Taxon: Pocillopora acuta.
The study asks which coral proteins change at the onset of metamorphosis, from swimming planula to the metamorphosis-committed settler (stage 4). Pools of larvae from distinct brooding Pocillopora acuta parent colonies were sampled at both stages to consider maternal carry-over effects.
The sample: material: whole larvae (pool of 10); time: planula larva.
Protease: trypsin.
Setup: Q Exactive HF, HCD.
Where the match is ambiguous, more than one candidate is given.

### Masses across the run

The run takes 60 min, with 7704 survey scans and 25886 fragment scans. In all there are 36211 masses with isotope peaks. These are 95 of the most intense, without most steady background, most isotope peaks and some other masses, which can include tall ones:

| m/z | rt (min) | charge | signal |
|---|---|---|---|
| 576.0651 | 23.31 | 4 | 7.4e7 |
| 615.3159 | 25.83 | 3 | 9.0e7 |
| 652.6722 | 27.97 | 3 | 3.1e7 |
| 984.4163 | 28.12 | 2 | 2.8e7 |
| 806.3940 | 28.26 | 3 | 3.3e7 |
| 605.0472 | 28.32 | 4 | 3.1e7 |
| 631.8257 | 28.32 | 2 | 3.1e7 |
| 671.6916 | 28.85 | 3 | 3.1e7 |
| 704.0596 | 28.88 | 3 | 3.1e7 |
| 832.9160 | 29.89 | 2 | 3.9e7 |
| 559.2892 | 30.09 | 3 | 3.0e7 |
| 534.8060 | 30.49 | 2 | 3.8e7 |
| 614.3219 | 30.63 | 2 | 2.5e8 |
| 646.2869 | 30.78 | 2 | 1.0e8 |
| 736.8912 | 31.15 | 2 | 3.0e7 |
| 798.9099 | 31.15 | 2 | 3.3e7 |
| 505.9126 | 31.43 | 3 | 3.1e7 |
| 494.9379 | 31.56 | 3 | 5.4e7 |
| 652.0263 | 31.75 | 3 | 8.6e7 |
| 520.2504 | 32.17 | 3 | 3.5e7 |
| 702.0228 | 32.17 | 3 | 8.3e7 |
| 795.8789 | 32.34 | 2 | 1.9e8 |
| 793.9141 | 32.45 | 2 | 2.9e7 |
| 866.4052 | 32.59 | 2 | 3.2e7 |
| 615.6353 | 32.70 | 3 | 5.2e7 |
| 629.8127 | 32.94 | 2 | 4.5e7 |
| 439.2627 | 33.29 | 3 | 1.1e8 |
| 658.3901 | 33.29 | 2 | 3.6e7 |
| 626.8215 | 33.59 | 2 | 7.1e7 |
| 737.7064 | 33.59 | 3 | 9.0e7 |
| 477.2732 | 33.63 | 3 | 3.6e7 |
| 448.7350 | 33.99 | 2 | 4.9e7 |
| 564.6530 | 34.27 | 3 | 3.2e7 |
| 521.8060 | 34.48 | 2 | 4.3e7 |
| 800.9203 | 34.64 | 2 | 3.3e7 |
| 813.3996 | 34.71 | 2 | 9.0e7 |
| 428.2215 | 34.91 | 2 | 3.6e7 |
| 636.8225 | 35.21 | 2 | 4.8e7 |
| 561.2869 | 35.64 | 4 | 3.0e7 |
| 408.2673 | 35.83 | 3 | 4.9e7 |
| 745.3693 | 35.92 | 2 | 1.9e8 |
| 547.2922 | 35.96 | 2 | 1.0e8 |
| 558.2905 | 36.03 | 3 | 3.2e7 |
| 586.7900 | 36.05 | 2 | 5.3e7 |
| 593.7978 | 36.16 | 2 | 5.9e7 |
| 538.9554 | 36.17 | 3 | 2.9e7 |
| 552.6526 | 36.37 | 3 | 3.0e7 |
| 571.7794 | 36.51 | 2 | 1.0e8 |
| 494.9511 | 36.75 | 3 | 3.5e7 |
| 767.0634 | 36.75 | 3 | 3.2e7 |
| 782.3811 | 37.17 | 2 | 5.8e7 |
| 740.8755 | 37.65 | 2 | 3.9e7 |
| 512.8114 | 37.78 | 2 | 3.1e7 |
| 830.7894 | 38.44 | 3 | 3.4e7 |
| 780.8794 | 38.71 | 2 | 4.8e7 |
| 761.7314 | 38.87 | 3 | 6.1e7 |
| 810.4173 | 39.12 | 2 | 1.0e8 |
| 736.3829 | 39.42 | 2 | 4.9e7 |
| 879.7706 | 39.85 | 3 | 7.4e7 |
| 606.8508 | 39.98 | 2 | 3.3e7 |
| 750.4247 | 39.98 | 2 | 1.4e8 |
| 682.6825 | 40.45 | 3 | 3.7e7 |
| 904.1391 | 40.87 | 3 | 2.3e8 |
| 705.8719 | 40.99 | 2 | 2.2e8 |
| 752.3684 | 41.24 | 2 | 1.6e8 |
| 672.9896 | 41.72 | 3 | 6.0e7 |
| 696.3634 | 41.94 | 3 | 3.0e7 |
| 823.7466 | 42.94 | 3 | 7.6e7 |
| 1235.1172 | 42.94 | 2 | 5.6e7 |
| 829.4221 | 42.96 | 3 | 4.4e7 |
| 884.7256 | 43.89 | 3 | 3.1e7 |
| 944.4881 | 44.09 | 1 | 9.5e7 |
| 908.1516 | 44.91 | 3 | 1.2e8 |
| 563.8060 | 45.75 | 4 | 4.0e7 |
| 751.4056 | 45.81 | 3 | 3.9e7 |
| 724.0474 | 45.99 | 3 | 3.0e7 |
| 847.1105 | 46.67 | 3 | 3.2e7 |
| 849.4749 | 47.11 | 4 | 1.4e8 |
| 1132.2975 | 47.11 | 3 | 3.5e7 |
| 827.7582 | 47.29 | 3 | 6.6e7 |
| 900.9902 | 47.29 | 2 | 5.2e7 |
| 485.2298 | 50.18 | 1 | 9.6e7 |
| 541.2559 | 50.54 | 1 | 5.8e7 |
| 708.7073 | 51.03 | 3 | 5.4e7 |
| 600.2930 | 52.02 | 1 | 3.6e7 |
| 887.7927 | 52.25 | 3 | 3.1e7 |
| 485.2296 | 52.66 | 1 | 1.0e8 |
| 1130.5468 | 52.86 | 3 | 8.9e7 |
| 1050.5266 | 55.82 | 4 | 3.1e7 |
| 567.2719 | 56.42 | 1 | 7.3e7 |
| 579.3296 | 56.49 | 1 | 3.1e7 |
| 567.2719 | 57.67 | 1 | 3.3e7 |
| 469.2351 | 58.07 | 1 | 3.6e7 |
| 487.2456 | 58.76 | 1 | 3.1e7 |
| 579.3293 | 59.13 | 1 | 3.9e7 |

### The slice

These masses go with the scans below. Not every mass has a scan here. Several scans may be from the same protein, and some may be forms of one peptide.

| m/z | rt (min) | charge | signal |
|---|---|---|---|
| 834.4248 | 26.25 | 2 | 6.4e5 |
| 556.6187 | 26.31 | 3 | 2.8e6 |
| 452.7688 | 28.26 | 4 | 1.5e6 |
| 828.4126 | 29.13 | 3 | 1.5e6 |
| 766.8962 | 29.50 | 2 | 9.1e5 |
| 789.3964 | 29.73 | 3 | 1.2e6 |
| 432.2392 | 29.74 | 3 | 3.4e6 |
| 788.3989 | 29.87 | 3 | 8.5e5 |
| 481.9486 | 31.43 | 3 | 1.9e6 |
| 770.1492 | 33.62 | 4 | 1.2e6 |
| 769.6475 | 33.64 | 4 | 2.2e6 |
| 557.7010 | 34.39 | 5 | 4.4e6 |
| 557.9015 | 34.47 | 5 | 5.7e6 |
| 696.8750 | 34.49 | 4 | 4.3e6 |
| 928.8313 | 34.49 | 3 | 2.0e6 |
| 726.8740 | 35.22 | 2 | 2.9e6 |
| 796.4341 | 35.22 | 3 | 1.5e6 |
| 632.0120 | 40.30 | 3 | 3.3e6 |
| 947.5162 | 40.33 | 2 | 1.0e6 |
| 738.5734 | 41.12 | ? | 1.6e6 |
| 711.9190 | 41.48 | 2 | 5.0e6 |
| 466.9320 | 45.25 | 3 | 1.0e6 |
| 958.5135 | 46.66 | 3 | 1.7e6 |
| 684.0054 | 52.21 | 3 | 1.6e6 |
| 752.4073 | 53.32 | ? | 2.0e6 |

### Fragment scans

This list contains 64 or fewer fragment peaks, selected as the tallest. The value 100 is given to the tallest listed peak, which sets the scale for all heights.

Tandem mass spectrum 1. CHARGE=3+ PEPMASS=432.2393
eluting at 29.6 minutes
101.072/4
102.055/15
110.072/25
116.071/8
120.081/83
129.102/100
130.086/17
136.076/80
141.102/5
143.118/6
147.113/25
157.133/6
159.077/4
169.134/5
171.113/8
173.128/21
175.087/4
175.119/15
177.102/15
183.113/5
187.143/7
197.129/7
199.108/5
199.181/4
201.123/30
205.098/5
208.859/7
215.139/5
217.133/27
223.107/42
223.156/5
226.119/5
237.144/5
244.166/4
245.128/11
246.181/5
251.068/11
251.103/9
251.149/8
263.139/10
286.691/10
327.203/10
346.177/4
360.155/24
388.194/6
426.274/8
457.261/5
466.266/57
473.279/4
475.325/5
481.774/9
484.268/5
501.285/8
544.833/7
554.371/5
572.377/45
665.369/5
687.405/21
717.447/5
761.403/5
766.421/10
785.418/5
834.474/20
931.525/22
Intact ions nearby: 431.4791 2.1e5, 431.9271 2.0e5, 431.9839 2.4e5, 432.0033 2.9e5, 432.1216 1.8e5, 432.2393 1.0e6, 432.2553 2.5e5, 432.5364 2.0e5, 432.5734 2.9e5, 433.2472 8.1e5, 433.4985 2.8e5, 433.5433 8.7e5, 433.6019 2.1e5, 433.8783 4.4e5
Possible peptides:
#1 ISYPFDPTKVK (secure, 99%)
Protein: Calponin-homology (CH) domain-containing protein (PMEA_00004799, A0AAU9WHX4, Pocillopora meandrina)
Peaks accounted for:
147.113,y1
246.181,y2
475.325,y4
572.377,y5
286.691,y5(2+)
687.405,y6
834.474,y7
931.525,y8
466.266,y8(2+)
201.123,b2
129.102,y1-H2O
130.086,y1-NH3
554.371,y5-H2O
457.261,y8-H2O(2+)
183.113,b2-H2O
346.177,b3-H2O
173.128,a2
171.113,internal-PT-CO
199.108,internal-PT
217.133,internal-PF-CO
223.107,internal-SY-CO
245.128,internal-PF
251.103,internal-SY
327.203,internal-PTK
360.155,internal-PFD
426.274,internal-PTKV
120.081,Imm-F
136.076,Imm-Y

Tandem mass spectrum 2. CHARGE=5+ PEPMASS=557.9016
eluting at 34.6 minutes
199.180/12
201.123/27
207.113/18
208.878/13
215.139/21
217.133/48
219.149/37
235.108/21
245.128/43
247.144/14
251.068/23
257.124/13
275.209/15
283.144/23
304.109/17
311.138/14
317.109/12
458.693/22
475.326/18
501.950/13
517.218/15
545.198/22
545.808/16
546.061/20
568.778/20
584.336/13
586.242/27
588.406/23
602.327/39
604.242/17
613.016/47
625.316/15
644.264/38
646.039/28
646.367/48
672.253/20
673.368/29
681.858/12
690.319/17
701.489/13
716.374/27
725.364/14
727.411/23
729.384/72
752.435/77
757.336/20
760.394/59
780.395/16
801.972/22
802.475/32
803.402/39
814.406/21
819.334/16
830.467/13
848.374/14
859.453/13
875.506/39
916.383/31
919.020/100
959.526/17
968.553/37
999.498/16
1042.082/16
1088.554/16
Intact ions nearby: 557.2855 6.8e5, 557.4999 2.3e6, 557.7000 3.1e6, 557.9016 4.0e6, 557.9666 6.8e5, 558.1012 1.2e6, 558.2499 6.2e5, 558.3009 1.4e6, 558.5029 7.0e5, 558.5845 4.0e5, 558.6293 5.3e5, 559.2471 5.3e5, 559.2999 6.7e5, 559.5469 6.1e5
Possible peptides:
#1 VTSDNSPFVSFVPREPGEHLISIKK as its M+2 isotope (secure, 99%)
Protein: Calponin-homology (CH) domain-containing protein (PMEA_00004799, A0AAU9WHX4, Pocillopora meandrina)
Peaks accounted for:
275.209,y2
475.326,y4
588.406,y5
701.489,y6
752.435,y13(2+)
501.950,y13(3+)
801.972,y14(2+)
875.506,y15(2+)
919.020,y16(2+)
613.016,y16(3+)
968.553,y17(2+)
646.039,y17(3+)
1042.082,y18(2+)
727.411,y19(3+)
201.123,b2
517.218,b5
848.374,b8
586.242,b6-H2O
317.109,internal-SDN
802.475,y14(2+) isotope

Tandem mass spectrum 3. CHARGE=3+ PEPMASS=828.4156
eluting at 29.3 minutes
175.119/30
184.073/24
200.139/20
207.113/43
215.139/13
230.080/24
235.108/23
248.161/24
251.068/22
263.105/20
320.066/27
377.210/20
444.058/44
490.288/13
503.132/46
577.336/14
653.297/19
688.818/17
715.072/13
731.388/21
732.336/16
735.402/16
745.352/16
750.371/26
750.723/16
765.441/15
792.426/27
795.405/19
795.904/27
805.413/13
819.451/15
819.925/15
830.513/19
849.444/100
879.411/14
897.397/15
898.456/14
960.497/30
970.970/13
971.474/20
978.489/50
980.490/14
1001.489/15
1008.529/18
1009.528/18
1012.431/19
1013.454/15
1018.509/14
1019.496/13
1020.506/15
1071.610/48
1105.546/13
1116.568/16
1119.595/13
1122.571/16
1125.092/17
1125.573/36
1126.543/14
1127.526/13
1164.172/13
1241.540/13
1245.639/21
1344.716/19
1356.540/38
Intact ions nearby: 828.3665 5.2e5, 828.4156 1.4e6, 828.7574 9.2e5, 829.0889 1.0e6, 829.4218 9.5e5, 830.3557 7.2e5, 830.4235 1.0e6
Possible peptides:
#1 AYGPGLEKGFVNQNNEFKIETK (probable, 90%)
Protein: Calponin-homology (CH) domain-containing protein (PMEA_00004799, A0AAU9WHX4, Pocillopora meandrina)
Peaks accounted for:
248.161,y2
377.210,y3
490.288,y4
765.441,y6
1008.529,y8
1122.571,y9
898.456,y15(2+)
731.388,y19(3+)
1125.092,y20(2+)
235.108,b2
1020.506,b10
1119.595,b11
795.405,b15(2+)
1105.546,y9-NH3
1116.568,y20-NH3(2+)
207.113,a2
795.904,b15(2+) isotope
1009.528,y8 isotope

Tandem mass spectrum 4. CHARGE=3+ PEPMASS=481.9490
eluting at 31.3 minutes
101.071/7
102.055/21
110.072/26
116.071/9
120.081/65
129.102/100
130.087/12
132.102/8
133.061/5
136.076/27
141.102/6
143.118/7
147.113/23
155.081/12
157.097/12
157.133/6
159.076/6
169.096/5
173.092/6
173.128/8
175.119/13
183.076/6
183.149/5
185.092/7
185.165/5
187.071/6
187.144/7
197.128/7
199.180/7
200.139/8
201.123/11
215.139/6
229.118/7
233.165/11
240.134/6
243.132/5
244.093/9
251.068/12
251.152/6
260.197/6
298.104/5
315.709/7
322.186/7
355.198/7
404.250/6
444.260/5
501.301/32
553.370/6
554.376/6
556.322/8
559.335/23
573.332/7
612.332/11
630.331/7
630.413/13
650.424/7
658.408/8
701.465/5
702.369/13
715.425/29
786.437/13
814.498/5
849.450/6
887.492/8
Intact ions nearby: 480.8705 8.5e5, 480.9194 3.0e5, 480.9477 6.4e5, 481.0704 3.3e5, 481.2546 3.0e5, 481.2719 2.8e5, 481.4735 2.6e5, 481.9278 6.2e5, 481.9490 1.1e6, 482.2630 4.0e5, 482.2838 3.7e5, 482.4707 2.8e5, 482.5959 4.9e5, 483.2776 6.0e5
Possible peptides:
#1 VRVFGVGVEPSGLK (secure, 99%)
Protein: Calponin-homology (CH) domain-containing protein (PMEA_00004799, A0AAU9WHX4, Pocillopora meandrina)
Peaks accounted for:
147.113,y1
260.197,y2
404.250,y4
501.301,y5
251.152,y5(2+)
786.437,y8
559.335,b5
658.408,b6
715.425,b7
814.498,b8
129.102,y1-H2O
130.087,y1-NH3
612.332,y6-H2O
120.081,b2-NH3(2+)
630.413,a6
355.198,internal-PSGL
102.055,Imm-E

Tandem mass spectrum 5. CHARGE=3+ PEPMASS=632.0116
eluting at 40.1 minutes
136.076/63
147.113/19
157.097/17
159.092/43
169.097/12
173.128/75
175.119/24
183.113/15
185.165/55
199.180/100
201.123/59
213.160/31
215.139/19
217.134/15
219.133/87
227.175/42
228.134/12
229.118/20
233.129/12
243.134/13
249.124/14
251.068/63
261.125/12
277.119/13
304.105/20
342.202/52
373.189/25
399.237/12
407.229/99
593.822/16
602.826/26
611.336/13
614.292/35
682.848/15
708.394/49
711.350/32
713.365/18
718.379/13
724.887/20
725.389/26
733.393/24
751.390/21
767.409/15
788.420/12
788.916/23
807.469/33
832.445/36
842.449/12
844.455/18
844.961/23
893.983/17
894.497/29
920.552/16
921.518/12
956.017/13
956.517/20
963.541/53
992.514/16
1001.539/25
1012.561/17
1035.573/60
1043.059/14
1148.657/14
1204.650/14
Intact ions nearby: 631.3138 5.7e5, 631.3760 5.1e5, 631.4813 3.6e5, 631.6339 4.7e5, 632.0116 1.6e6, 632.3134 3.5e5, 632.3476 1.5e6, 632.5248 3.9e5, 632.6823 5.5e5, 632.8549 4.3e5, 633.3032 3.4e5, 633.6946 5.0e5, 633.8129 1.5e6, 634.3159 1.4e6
Possible peptides:
#1 VLWADKHIPGSPFQVTV (probable, 90%)
Protein: Calponin-homology (CH) domain-containing protein (PMEA_00004799, A0AAU9WHX4, Pocillopora meandrina)
Peaks accounted for:
219.133,y2
213.160,b2
399.237,b3
963.541,b8
1204.650,b11
602.826,b11(2+)
724.887,b13(2+)
788.916,b14(2+)
201.123,y2-H2O
832.445,b7-H2O
593.822,b11-H2O(2+)
185.165,a2
373.189,internal-PFQ
614.292,internal-PGSPFQ
159.092,Imm-W
725.389,b13(2+) isotope

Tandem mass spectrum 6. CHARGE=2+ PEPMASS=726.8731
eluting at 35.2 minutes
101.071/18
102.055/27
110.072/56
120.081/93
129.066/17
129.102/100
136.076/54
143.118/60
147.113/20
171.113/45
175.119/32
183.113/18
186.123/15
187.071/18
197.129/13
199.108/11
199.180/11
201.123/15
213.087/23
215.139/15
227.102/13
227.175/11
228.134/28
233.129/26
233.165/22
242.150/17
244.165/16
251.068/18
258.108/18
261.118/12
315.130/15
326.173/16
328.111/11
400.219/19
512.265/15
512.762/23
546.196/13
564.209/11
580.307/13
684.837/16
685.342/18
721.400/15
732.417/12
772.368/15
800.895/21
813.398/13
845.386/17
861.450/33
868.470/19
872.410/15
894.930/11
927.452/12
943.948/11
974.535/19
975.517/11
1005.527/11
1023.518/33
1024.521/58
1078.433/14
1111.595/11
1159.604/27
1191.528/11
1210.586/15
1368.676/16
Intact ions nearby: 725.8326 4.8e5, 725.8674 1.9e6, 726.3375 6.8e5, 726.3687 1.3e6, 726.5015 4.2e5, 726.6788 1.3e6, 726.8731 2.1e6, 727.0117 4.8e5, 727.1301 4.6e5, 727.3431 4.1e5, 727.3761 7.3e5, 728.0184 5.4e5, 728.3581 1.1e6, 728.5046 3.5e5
Possible peptides:
#1 GIAGEPCDFTIVTK as its M+2 isotope (outside chance, 35%)
Protein: Calponin-homology (CH) domain-containing protein (PMEA_00004799, A0AAU9WHX4, Pocillopora meandrina), if the peptide is right
Peaks accounted for:
147.113,y1
1023.518,y9
512.265,y9(2+)
171.113,b2
242.150,b3
129.102,y1-H2O
143.118,a2
258.108,internal-AGE
564.209,internal-PCDFT
102.055,Imm-E
120.081,Imm-F
512.762,y9(2+) isotope
1024.521,y9 isotope

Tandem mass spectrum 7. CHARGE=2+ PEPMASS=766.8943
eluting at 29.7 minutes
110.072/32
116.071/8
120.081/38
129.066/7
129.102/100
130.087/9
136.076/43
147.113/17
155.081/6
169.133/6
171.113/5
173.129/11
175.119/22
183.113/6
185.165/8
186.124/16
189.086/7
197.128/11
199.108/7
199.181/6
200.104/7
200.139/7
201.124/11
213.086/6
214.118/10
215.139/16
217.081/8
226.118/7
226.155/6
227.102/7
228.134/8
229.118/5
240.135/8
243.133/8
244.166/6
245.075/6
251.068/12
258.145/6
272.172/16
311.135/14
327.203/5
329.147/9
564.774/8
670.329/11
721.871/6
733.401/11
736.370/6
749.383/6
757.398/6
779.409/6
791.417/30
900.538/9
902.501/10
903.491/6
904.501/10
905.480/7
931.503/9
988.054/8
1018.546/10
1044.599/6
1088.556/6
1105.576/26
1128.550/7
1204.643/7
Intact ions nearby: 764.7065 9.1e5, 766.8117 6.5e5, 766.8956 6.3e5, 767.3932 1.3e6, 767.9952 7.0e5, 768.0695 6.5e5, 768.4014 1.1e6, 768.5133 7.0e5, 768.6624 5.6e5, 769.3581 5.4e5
Possible peptides:
#1 EAQVSNLGGGNFAIR (probable, 90%)
Protein: Calponin-homology (CH) domain-containing protein (PMEA_00004799, A0AAU9WHX4, Pocillopora meandrina)
Peaks accounted for:
175.119,y1
791.417,y8
904.501,y9
1018.546,y10
1105.576,y11
1204.643,y12
329.147,b3
1088.556,y11-NH3
311.135,b3-H2O
228.134,internal-LGG
120.081,Imm-F

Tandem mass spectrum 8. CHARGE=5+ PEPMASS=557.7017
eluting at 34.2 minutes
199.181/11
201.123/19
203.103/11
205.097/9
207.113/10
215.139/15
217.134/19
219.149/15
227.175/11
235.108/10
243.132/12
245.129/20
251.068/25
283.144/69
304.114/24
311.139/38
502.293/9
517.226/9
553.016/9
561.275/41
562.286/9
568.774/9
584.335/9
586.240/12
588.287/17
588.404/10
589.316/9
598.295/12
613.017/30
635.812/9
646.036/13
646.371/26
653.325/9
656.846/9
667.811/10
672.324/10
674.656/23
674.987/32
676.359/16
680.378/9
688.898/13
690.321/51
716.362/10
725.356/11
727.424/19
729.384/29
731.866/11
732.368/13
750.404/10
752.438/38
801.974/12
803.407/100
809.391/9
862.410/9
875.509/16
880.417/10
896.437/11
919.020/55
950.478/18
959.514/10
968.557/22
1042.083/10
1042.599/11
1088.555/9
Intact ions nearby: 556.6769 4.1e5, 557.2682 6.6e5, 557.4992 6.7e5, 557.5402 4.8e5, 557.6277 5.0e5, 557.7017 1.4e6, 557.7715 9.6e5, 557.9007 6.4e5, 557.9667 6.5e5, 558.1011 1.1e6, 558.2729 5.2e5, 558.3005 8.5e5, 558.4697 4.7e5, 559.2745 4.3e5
Possible peptides:
#1 VTSDNSPFVSFVPREPGEHLISIKK as its M+1 isotope (probable, 90%)
Protein: Calponin-homology (CH) domain-containing protein (PMEA_00004799, A0AAU9WHX4, Pocillopora meandrina)
Peaks accounted for:
588.404,y5
752.438,y13(2+)
801.974,y14(2+)
875.509,y15(2+)
919.020,y16(2+)
613.017,y16(3+)
968.557,y17(2+)
646.036,y17(3+)
1042.083,y18(2+)
727.424,y19(3+)
201.123,b2
517.226,b5
586.240,b6-H2O
304.114,internal-TSD
646.371,y17(3+) isotope

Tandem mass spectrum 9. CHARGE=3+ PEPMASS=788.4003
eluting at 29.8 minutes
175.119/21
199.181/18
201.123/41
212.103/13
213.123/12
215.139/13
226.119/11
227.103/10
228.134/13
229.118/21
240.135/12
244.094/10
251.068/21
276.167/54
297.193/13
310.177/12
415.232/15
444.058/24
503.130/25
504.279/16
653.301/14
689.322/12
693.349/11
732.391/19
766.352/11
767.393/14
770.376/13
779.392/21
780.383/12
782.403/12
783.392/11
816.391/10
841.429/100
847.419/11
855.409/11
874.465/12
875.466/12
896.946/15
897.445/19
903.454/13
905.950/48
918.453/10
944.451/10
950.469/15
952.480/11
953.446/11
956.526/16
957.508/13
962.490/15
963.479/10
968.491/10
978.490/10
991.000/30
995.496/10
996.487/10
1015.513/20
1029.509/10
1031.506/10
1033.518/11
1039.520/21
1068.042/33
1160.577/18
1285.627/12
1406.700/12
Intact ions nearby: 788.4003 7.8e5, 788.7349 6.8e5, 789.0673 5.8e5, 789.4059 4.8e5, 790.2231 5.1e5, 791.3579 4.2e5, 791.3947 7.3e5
Possible peptides:
#1 VEGPGIEPGVRAGEPADIDIDTR (secure, 99%)
Protein: Calponin-homology (CH) domain-containing protein (PMEA_00004799, A0AAU9WHX4, Pocillopora meandrina)
Peaks accounted for:
175.119,y1
276.167,y2
504.279,y4
732.391,y6
847.419,y7
918.453,y8
1015.513,y9
841.429,y16(2+)
905.950,y17(2+)
962.490,y18(2+)
991.000,y19(2+)
1039.520,y20(2+)
1068.042,y21(2+)
229.118,b2
779.392,b8
816.391,b17(2+)
896.946,y17-H2O(2+)
897.445,y17-NH3(2+)
978.490,b20-NH3(2+)
201.123,a2
782.403,precursor-H2O(3+)
212.103,internal-GPG
227.103,internal-EP

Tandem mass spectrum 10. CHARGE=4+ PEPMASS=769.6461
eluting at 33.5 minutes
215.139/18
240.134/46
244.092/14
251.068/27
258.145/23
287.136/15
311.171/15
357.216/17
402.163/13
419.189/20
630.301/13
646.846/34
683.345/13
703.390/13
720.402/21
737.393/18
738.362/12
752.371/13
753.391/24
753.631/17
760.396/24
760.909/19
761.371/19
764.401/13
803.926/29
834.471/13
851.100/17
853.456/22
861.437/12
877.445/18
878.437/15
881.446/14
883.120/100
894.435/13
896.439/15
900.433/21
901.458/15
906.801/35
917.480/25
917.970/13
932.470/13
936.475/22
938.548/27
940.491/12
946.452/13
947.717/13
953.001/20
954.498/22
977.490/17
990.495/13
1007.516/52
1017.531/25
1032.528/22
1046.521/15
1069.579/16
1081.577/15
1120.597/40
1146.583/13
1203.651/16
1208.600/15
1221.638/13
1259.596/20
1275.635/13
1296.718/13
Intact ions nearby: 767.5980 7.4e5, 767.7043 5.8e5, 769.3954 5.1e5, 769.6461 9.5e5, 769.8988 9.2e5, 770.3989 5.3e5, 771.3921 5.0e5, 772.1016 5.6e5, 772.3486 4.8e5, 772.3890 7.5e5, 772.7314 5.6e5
Possible peptides:
#1 ASVVAPSGDEKEAQVSNLGGGNFAIRFTPR as its M+1 isotope (secure, 99%)
Protein: Calponin-homology (CH) domain-containing protein (PMEA_00004799, A0AAU9WHX4, Pocillopora meandrina)
Peaks accounted for:
646.846,y12(2+)
703.390,y13(2+)
803.926,y15(2+)
853.456,y16(2+)
917.480,y17(2+)
953.001,y18(2+)
1017.531,y19(2+)
1081.577,y20(2+)
764.401,y21(3+)
1275.635,y24(2+)
883.120,y25(3+)
906.801,y26(3+)
258.145,b3
357.216,b4
977.490,b21(2+)
901.458,b27(3+)
240.134,b3-H2O

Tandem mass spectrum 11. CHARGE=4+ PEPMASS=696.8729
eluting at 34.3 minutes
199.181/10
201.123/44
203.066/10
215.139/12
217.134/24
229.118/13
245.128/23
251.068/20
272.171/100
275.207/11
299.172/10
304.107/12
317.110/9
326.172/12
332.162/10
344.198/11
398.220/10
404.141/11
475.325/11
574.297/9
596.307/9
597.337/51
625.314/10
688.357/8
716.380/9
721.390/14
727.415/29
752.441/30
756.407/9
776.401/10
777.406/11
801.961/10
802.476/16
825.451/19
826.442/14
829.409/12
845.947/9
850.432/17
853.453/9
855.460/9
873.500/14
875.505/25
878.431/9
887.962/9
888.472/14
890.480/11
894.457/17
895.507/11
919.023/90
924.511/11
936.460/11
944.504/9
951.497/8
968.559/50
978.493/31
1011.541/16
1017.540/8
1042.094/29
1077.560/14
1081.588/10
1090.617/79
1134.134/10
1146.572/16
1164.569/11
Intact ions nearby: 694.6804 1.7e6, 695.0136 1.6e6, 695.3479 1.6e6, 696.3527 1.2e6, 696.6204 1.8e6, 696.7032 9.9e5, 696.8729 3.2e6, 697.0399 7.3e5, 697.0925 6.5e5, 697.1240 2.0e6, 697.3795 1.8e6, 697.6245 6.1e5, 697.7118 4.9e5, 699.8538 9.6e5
Possible peptides:
#1 VTSDNSPFVSFVPREPGEHLISIKK as its M+1 isotope (favoured, 80%)
#2 VTSDN(+0.98)SPFVSFVPREPGEHLISIKK (outside chance, 10%)
Protein: Calponin-homology (CH) domain-containing protein (PMEA_00004799, A0AAU9WHX4, Pocillopora meandrina)
Fragments explained for the first candidate:
275.207,y2
475.325,y4
752.441,y13(2+)
801.961,y14(2+)
875.505,y15(2+)
919.023,y16(2+)
968.559,y17(2+)
1042.094,y18(2+)
1090.617,y19(2+)
727.415,y19(3+)
1134.134,y20(2+)
201.123,b2
1146.572,b21-NH3(2+)
317.110,internal-SDN
332.162,internal-SPF
344.198,internal-PFV
404.141,internal-SDNS

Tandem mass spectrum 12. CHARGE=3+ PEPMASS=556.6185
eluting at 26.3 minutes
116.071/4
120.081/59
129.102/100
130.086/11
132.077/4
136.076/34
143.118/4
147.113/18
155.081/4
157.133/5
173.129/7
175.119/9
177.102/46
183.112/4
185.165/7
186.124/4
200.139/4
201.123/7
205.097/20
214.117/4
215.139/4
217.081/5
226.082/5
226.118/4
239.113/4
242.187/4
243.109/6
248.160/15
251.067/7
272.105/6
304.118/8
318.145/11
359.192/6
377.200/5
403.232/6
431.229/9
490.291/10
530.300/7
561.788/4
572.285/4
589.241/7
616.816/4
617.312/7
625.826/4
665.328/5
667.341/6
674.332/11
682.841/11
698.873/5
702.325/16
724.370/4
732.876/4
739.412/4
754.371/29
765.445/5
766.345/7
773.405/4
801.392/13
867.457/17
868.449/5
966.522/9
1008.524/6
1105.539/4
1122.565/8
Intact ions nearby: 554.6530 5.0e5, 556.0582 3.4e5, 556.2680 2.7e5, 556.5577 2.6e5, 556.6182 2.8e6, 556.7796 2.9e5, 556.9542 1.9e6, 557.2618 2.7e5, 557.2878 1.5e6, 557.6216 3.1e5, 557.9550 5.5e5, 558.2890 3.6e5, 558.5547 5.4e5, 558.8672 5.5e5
Compared with scan 3, this peptide measures about 815.39 Da lighter. The peaks in common include scan 3's y2, y3, y4, y6, y8 and y9.
Possible peptides:
#1 GFVNQNNEFKIETK (secure, 99%)
Protein: Calponin-homology (CH) domain-containing protein (PMEA_00004799, A0AAU9WHX4, Pocillopora meandrina)
Peaks accounted for:
147.113,y1
248.160,y2
377.200,y3
490.291,y4
765.445,y6
1008.524,y8
1122.565,y9
561.788,y9(2+)
625.826,y10(2+)
682.841,y11(2+)
205.097,b2
129.102,y1-H2O
130.086,y1-NH3
116.071,y2-NH3(2+)
359.192,y3-H2O
1105.539,y9-NH3
616.816,y10-H2O(2+)
617.312,y10-NH3(2+)
674.332,y11-NH3(2+)
702.325,b12-NH3(2+)
177.102,a2
186.124,internal-VN-CO
214.117,internal-VN
242.187,internal-KI
243.109,internal-NQ
120.081,Imm-F

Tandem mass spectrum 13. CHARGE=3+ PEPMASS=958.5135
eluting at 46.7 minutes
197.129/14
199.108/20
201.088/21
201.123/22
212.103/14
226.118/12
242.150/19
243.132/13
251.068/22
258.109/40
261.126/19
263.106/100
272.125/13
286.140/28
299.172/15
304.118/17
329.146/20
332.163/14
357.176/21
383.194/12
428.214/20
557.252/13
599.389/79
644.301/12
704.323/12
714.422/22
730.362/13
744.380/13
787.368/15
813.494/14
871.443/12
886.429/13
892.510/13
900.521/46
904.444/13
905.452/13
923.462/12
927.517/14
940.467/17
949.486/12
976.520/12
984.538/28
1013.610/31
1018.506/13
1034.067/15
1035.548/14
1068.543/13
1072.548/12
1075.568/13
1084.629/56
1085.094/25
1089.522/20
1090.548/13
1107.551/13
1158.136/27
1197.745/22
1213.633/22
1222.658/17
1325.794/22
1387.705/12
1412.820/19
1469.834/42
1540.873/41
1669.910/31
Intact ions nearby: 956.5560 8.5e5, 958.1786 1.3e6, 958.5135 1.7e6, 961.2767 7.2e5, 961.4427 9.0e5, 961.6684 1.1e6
Possible peptides:
#1 VGEAAEFTVNALEAGSGALALSVDGPAKVK as its M+2 isotope (secure, 99%)
Protein: Calponin-homology (CH) domain-containing protein (PMEA_00004799, A0AAU9WHX4, Pocillopora meandrina)
Peaks accounted for:
599.389,y6
714.422,y7
813.494,y8
900.521,y9
1013.610,y10
1084.629,y11
1325.794,y14
1412.820,y15
1469.834,y16
1540.873,y17
1669.910,y18
927.517,y20(2+)
984.538,y21(2+)
1034.067,y22(2+)
1158.136,y24(2+)
1222.658,y25(2+)
286.140,b3
357.176,b4
428.214,b5
557.252,b6
704.323,b7
904.444,b9
1089.522,b11
1213.633,y25-H2O(2+)
787.368,b8-H2O
886.429,b9-H2O
201.088,internal-EA
201.123,internal-TV
226.118,internal-GPA
242.150,internal-GAL
243.132,internal-LE
258.109,internal-GEA
272.125,internal-EAA
299.172,internal-NAL
329.146,internal-GEAA
905.452,b9 isotope

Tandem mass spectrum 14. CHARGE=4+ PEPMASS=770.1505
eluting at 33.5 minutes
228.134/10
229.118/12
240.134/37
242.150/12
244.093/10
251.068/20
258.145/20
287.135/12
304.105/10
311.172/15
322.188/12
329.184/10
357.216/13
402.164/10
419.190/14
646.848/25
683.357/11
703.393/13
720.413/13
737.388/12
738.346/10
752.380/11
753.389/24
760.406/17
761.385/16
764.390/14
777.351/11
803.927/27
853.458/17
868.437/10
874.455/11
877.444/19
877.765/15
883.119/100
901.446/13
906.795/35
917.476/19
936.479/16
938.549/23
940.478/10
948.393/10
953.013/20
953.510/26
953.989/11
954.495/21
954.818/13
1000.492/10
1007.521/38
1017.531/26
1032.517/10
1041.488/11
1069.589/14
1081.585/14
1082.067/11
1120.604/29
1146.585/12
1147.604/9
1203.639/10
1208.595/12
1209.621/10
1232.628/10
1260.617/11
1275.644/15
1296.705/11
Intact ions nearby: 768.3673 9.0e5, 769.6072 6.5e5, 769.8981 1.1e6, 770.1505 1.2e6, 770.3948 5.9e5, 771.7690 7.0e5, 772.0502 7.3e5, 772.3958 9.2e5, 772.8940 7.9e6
Possible peptides:
#1 ASVVAPSGDEKEAQVSNLGGGNFAIRFTPR as its M+3 isotope (secure, 99%)
Protein: Calponin-homology (CH) domain-containing protein (PMEA_00004799, A0AAU9WHX4, Pocillopora meandrina)
Peaks accounted for:
646.848,y12(2+)
703.393,y13(2+)
760.406,y14(2+)
803.927,y15(2+)
853.458,y16(2+)
917.476,y17(2+)
953.013,y18(2+)
1017.531,y19(2+)
1081.585,y20(2+)
764.390,y21(3+)
1275.644,y24(2+)
883.119,y25(3+)
906.795,y26(3+)
258.145,b3
357.216,b4
901.446,b27(3+)
240.134,b3-H2O
228.134,internal-LGG
311.172,internal-KEA-H2O
329.184,internal-KEA
953.510,y18(2+) isotope

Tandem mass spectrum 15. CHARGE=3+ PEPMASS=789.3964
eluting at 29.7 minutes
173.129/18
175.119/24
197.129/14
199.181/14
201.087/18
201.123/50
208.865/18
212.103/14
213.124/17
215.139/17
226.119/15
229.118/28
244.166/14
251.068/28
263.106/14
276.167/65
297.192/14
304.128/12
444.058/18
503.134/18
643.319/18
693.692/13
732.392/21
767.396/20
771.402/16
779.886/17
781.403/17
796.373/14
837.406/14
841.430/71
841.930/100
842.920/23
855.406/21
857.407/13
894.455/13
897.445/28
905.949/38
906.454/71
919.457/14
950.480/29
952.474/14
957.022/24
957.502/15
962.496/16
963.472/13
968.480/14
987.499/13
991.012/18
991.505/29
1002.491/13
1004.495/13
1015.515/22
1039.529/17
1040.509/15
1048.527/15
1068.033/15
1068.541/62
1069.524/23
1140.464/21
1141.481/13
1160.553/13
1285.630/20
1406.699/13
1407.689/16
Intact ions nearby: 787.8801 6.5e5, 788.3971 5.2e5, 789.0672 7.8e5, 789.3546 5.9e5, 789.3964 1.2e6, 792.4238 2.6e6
Possible peptides:
#1 VEGPGIEPGVRAGEPADIDIDTR as its M+3 isotope (probable, 90%)
Protein: Calponin-homology (CH) domain-containing protein (PMEA_00004799, A0AAU9WHX4, Pocillopora meandrina)
Peaks accounted for:
175.119,y1
276.167,y2
732.392,y6
1015.515,y9
841.430,y16(2+)
905.949,y17(2+)
962.496,y18(2+)
991.012,y19(2+)
1039.529,y20(2+)
1068.033,y21(2+)
229.118,b2
897.445,y17-NH3(2+)
201.123,a2
212.103,internal-GPG
841.930,y16(2+) isotope
906.454,y17(2+) isotope
991.505,y19(2+) isotope
1068.541,y21(2+) isotope

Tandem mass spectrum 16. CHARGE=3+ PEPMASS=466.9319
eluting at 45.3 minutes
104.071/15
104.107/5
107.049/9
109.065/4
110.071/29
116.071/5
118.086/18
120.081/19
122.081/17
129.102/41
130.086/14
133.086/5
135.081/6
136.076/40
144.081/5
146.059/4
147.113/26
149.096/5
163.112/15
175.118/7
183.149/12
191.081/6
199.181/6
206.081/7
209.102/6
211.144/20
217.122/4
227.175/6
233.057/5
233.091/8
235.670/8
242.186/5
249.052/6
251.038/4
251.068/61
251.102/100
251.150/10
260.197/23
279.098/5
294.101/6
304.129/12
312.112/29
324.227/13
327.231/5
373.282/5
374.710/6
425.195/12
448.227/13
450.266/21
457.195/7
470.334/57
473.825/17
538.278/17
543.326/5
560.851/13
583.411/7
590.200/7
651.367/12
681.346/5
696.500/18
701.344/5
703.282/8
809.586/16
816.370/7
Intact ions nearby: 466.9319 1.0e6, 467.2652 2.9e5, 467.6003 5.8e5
Possible peptides:
#1 DYCAHLLIPLLK (probable, 90%)
Protein: NADH dehydrogenase [ubiquinone] 1 beta subcomplex subunit 7 (pdam_00017697, A0A3M6TXT2, Pocillopora damicornis)
Peaks accounted for:
147.113,y1
260.197,y2
373.282,y3
470.334,y4
235.670,y4(2+)
583.411,y5
696.500,y6
809.586,y7
473.825,y8(2+)
560.851,y10(2+)
279.098,b2
590.200,b5
703.282,b6
816.370,b7
129.102,y1-H2O
130.086,y1-NH3
242.186,y2-H2O
251.102,a2
183.149,internal-IP-CO
199.181,internal-LL-CO
209.102,internal-AH
211.144,internal-IP
227.175,internal-LL
251.150,internal-HL
312.112,internal-CAH
324.227,internal-LIP
425.195,internal-CAHL
110.071,Imm-H
136.076,Imm-Y

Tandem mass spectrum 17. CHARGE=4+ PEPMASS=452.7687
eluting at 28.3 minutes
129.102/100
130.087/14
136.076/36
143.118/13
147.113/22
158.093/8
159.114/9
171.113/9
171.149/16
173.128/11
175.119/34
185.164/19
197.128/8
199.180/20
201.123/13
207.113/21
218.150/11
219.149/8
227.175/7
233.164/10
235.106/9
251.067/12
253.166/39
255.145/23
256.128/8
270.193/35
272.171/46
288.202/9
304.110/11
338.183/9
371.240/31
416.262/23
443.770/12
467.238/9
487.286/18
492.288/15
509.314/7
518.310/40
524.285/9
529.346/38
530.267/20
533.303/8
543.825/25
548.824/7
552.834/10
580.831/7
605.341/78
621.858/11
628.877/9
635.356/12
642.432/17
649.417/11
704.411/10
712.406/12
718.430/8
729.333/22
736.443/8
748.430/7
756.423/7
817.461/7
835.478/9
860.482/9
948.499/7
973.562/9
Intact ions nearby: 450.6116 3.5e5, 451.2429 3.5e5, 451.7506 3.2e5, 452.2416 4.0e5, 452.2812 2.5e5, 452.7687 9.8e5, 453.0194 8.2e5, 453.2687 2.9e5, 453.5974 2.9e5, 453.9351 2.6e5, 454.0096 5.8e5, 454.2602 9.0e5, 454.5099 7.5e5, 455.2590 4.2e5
Possible peptides:
#1 LRPGPKPGTISVSFVPR (secure, 99%)
Protein: Calponin-homology (CH) domain-containing protein (PMEA_00004799, A0AAU9WHX4, Pocillopora meandrina)
Peaks accounted for:
175.119,y1
272.171,y2
371.240,y3
518.310,y4
605.341,y5
704.411,y6
270.193,b2
649.417,b6
509.314,b10(2+)
552.834,b11(2+)
158.093,y1-NH3
255.145,y2-NH3
712.406,y14-H2O(2+)
253.166,b2-NH3
443.770,b9-H2O(2+)
543.825,b11-H2O(2+)
256.128,internal-PGT

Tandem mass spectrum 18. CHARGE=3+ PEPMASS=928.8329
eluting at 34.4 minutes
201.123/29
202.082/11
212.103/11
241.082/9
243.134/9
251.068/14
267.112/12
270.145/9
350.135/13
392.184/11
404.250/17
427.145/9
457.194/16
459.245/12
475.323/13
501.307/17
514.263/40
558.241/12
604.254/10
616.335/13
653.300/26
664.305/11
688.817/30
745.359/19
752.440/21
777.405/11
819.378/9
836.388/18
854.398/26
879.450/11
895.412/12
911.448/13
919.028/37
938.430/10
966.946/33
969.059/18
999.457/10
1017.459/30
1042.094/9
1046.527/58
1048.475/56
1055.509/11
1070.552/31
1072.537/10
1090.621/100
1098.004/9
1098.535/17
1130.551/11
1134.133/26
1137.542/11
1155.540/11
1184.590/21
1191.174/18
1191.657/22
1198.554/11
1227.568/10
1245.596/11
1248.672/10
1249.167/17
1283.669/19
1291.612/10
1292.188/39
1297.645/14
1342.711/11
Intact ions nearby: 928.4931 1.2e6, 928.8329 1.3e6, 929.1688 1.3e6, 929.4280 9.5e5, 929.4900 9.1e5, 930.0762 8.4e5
Possible peptides:
#1 VTSDNSPFVSFVPREPGEHLISIKK as its M+1 isotope (probable, 90%)
Protein: Calponin-homology (CH) domain-containing protein (PMEA_00004799, A0AAU9WHX4, Pocillopora meandrina)
Peaks accounted for:
475.323,y4
752.440,y13(2+)
919.028,y16(2+)
1042.094,y18(2+)
1090.621,y19(2+)
1134.133,y20(2+)
1191.174,y21(2+)
1248.672,y22(2+)
1292.188,y23(2+)
1342.711,y24(2+)
201.123,b2
604.254,b6
1098.535,b20(2+)
1283.669,y23-NH3(2+)
270.145,b3-H2O
1017.459,b10-NH3
1249.167,y22(2+) isotope

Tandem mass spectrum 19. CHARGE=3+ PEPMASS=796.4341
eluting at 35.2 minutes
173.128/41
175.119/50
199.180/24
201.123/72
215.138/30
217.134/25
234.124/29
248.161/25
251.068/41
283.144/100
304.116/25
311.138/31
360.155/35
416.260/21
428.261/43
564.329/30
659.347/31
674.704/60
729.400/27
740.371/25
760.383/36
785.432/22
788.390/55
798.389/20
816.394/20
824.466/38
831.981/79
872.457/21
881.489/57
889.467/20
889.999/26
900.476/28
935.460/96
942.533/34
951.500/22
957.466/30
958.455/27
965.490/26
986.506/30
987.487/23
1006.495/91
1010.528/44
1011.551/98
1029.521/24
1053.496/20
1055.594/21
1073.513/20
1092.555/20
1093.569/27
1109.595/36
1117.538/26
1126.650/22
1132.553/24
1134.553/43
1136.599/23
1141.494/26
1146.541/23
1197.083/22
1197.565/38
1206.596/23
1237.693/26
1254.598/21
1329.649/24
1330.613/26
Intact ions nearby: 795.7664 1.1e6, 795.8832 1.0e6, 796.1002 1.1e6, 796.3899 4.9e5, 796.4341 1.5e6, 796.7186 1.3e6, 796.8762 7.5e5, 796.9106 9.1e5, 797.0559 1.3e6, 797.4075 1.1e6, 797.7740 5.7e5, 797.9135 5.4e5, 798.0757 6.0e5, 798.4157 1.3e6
Possible peptides:
#1 ISYPFDPTKVKVEGPGIEPGVR as its M+2 isotope (secure, 99%)
Protein: Calponin-homology (CH) domain-containing protein (PMEA_00004799, A0AAU9WHX4, Pocillopora meandrina)
Peaks accounted for:
175.119,y1
428.261,y4
824.466,y8
881.489,y9
1010.528,y10
1109.595,y11
1237.693,y12
831.981,y16(2+)
1011.551,y19(2+)
674.704,y19(3+)
1136.599,y21(2+)
201.123,b2
173.128,a2
360.155,internal-PFD

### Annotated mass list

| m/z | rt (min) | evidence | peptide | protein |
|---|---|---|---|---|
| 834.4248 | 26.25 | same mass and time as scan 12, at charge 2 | GFVNQNNEFKIETK | Calponin-homology (CH) domain-containing protein (A0AAU9WHX4) |
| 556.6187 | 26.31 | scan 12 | GFVNQNNEFKIETK | Calponin-homology (CH) domain-containing protein (A0AAU9WHX4) |
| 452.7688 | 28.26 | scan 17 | LRPGPKPGTISVSFVPR | Calponin-homology (CH) domain-containing protein (A0AAU9WHX4) |
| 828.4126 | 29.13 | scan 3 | AYGPGLEKGFVNQNNEFKIETK | Calponin-homology (CH) domain-containing protein (A0AAU9WHX4) |
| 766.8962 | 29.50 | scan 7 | EAQVSNLGGGNFAIR | Calponin-homology (CH) domain-containing protein (A0AAU9WHX4) |
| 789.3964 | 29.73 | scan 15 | VEGPGIEPGVRAGEPADIDIDTR as its M+3 isotope | Calponin-homology (CH) domain-containing protein (A0AAU9WHX4) |
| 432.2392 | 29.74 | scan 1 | ISYPFDPTKVK | Calponin-homology (CH) domain-containing protein (A0AAU9WHX4) |
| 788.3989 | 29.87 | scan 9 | VEGPGIEPGVRAGEPADIDIDTR | Calponin-homology (CH) domain-containing protein (A0AAU9WHX4) |
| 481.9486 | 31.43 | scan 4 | VRVFGVGVEPSGLK | Calponin-homology (CH) domain-containing protein (A0AAU9WHX4) |
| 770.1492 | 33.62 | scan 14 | ASVVAPSGDEKEAQVSNLGGGNFAIRFTPR as its M+3 isotope | Calponin-homology (CH) domain-containing protein (A0AAU9WHX4) |
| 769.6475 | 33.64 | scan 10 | ASVVAPSGDEKEAQVSNLGGGNFAIRFTPR as its M+1 isotope | Calponin-homology (CH) domain-containing protein (A0AAU9WHX4) |
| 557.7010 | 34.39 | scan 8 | VTSDNSPFVSFVPREPGEHLISIKK as its M+1 isotope | Calponin-homology (CH) domain-containing protein (A0AAU9WHX4) |
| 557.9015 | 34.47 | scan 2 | VTSDNSPFVSFVPREPGEHLISIKK as its M+2 isotope | Calponin-homology (CH) domain-containing protein (A0AAU9WHX4) |
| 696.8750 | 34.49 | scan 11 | VTSDNSPFVSFVPREPGEHLISIKK as its M+1 isotope (uncertain) | Calponin-homology (CH) domain-containing protein (A0AAU9WHX4) |
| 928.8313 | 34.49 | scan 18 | VTSDNSPFVSFVPREPGEHLISIKK as its M+1 isotope | Calponin-homology (CH) domain-containing protein (A0AAU9WHX4) |
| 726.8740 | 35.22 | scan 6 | GIAGEPCDFTIVTK as its M+2 isotope (only a guess) | Calponin-homology (CH) domain-containing protein (A0AAU9WHX4), if the peptide is right |
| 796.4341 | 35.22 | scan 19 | ISYPFDPTKVKVEGPGIEPGVR as its M+2 isotope | Calponin-homology (CH) domain-containing protein (A0AAU9WHX4) |
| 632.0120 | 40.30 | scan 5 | VLWADKHIPGSPFQVTV | Calponin-homology (CH) domain-containing protein (A0AAU9WHX4) |
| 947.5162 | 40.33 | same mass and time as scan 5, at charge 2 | VLWADKHIPGSPFQVTV | Calponin-homology (CH) domain-containing protein (A0AAU9WHX4) |
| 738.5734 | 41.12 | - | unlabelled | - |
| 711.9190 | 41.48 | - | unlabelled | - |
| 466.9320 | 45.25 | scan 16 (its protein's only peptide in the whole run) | DYCAHLLIPLLK | NADH dehydrogenase [ubiquinone] 1 beta subcomplex subunit 7 (A0A3M6TXT2) (rests on one peptide) |
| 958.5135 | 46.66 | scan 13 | VGEAAEFTVNALEAGSGALALSVDGPAKVK as its M+2 isotope | Calponin-homology (CH) domain-containing protein (A0AAU9WHX4) |
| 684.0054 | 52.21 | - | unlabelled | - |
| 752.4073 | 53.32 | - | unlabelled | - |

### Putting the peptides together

- Scans 1, 2, 3, 4, 5, 7, 8, 9, 10, 11, 12, 13, 14, 15, 17, 18 and 19: 12 peptides of Calponin-homology (CH) domain-containing protein (PMEA_00004799, A0AAU9WHX4, Pocillopora meandrina). These scans cover residues 642-655, 929-950, 1011-1044, 2017-2033, 2387-2411, 2868-2897, 2944-2973 and 3102-3118 of its 3118 residues. Scan 6 may belong here too.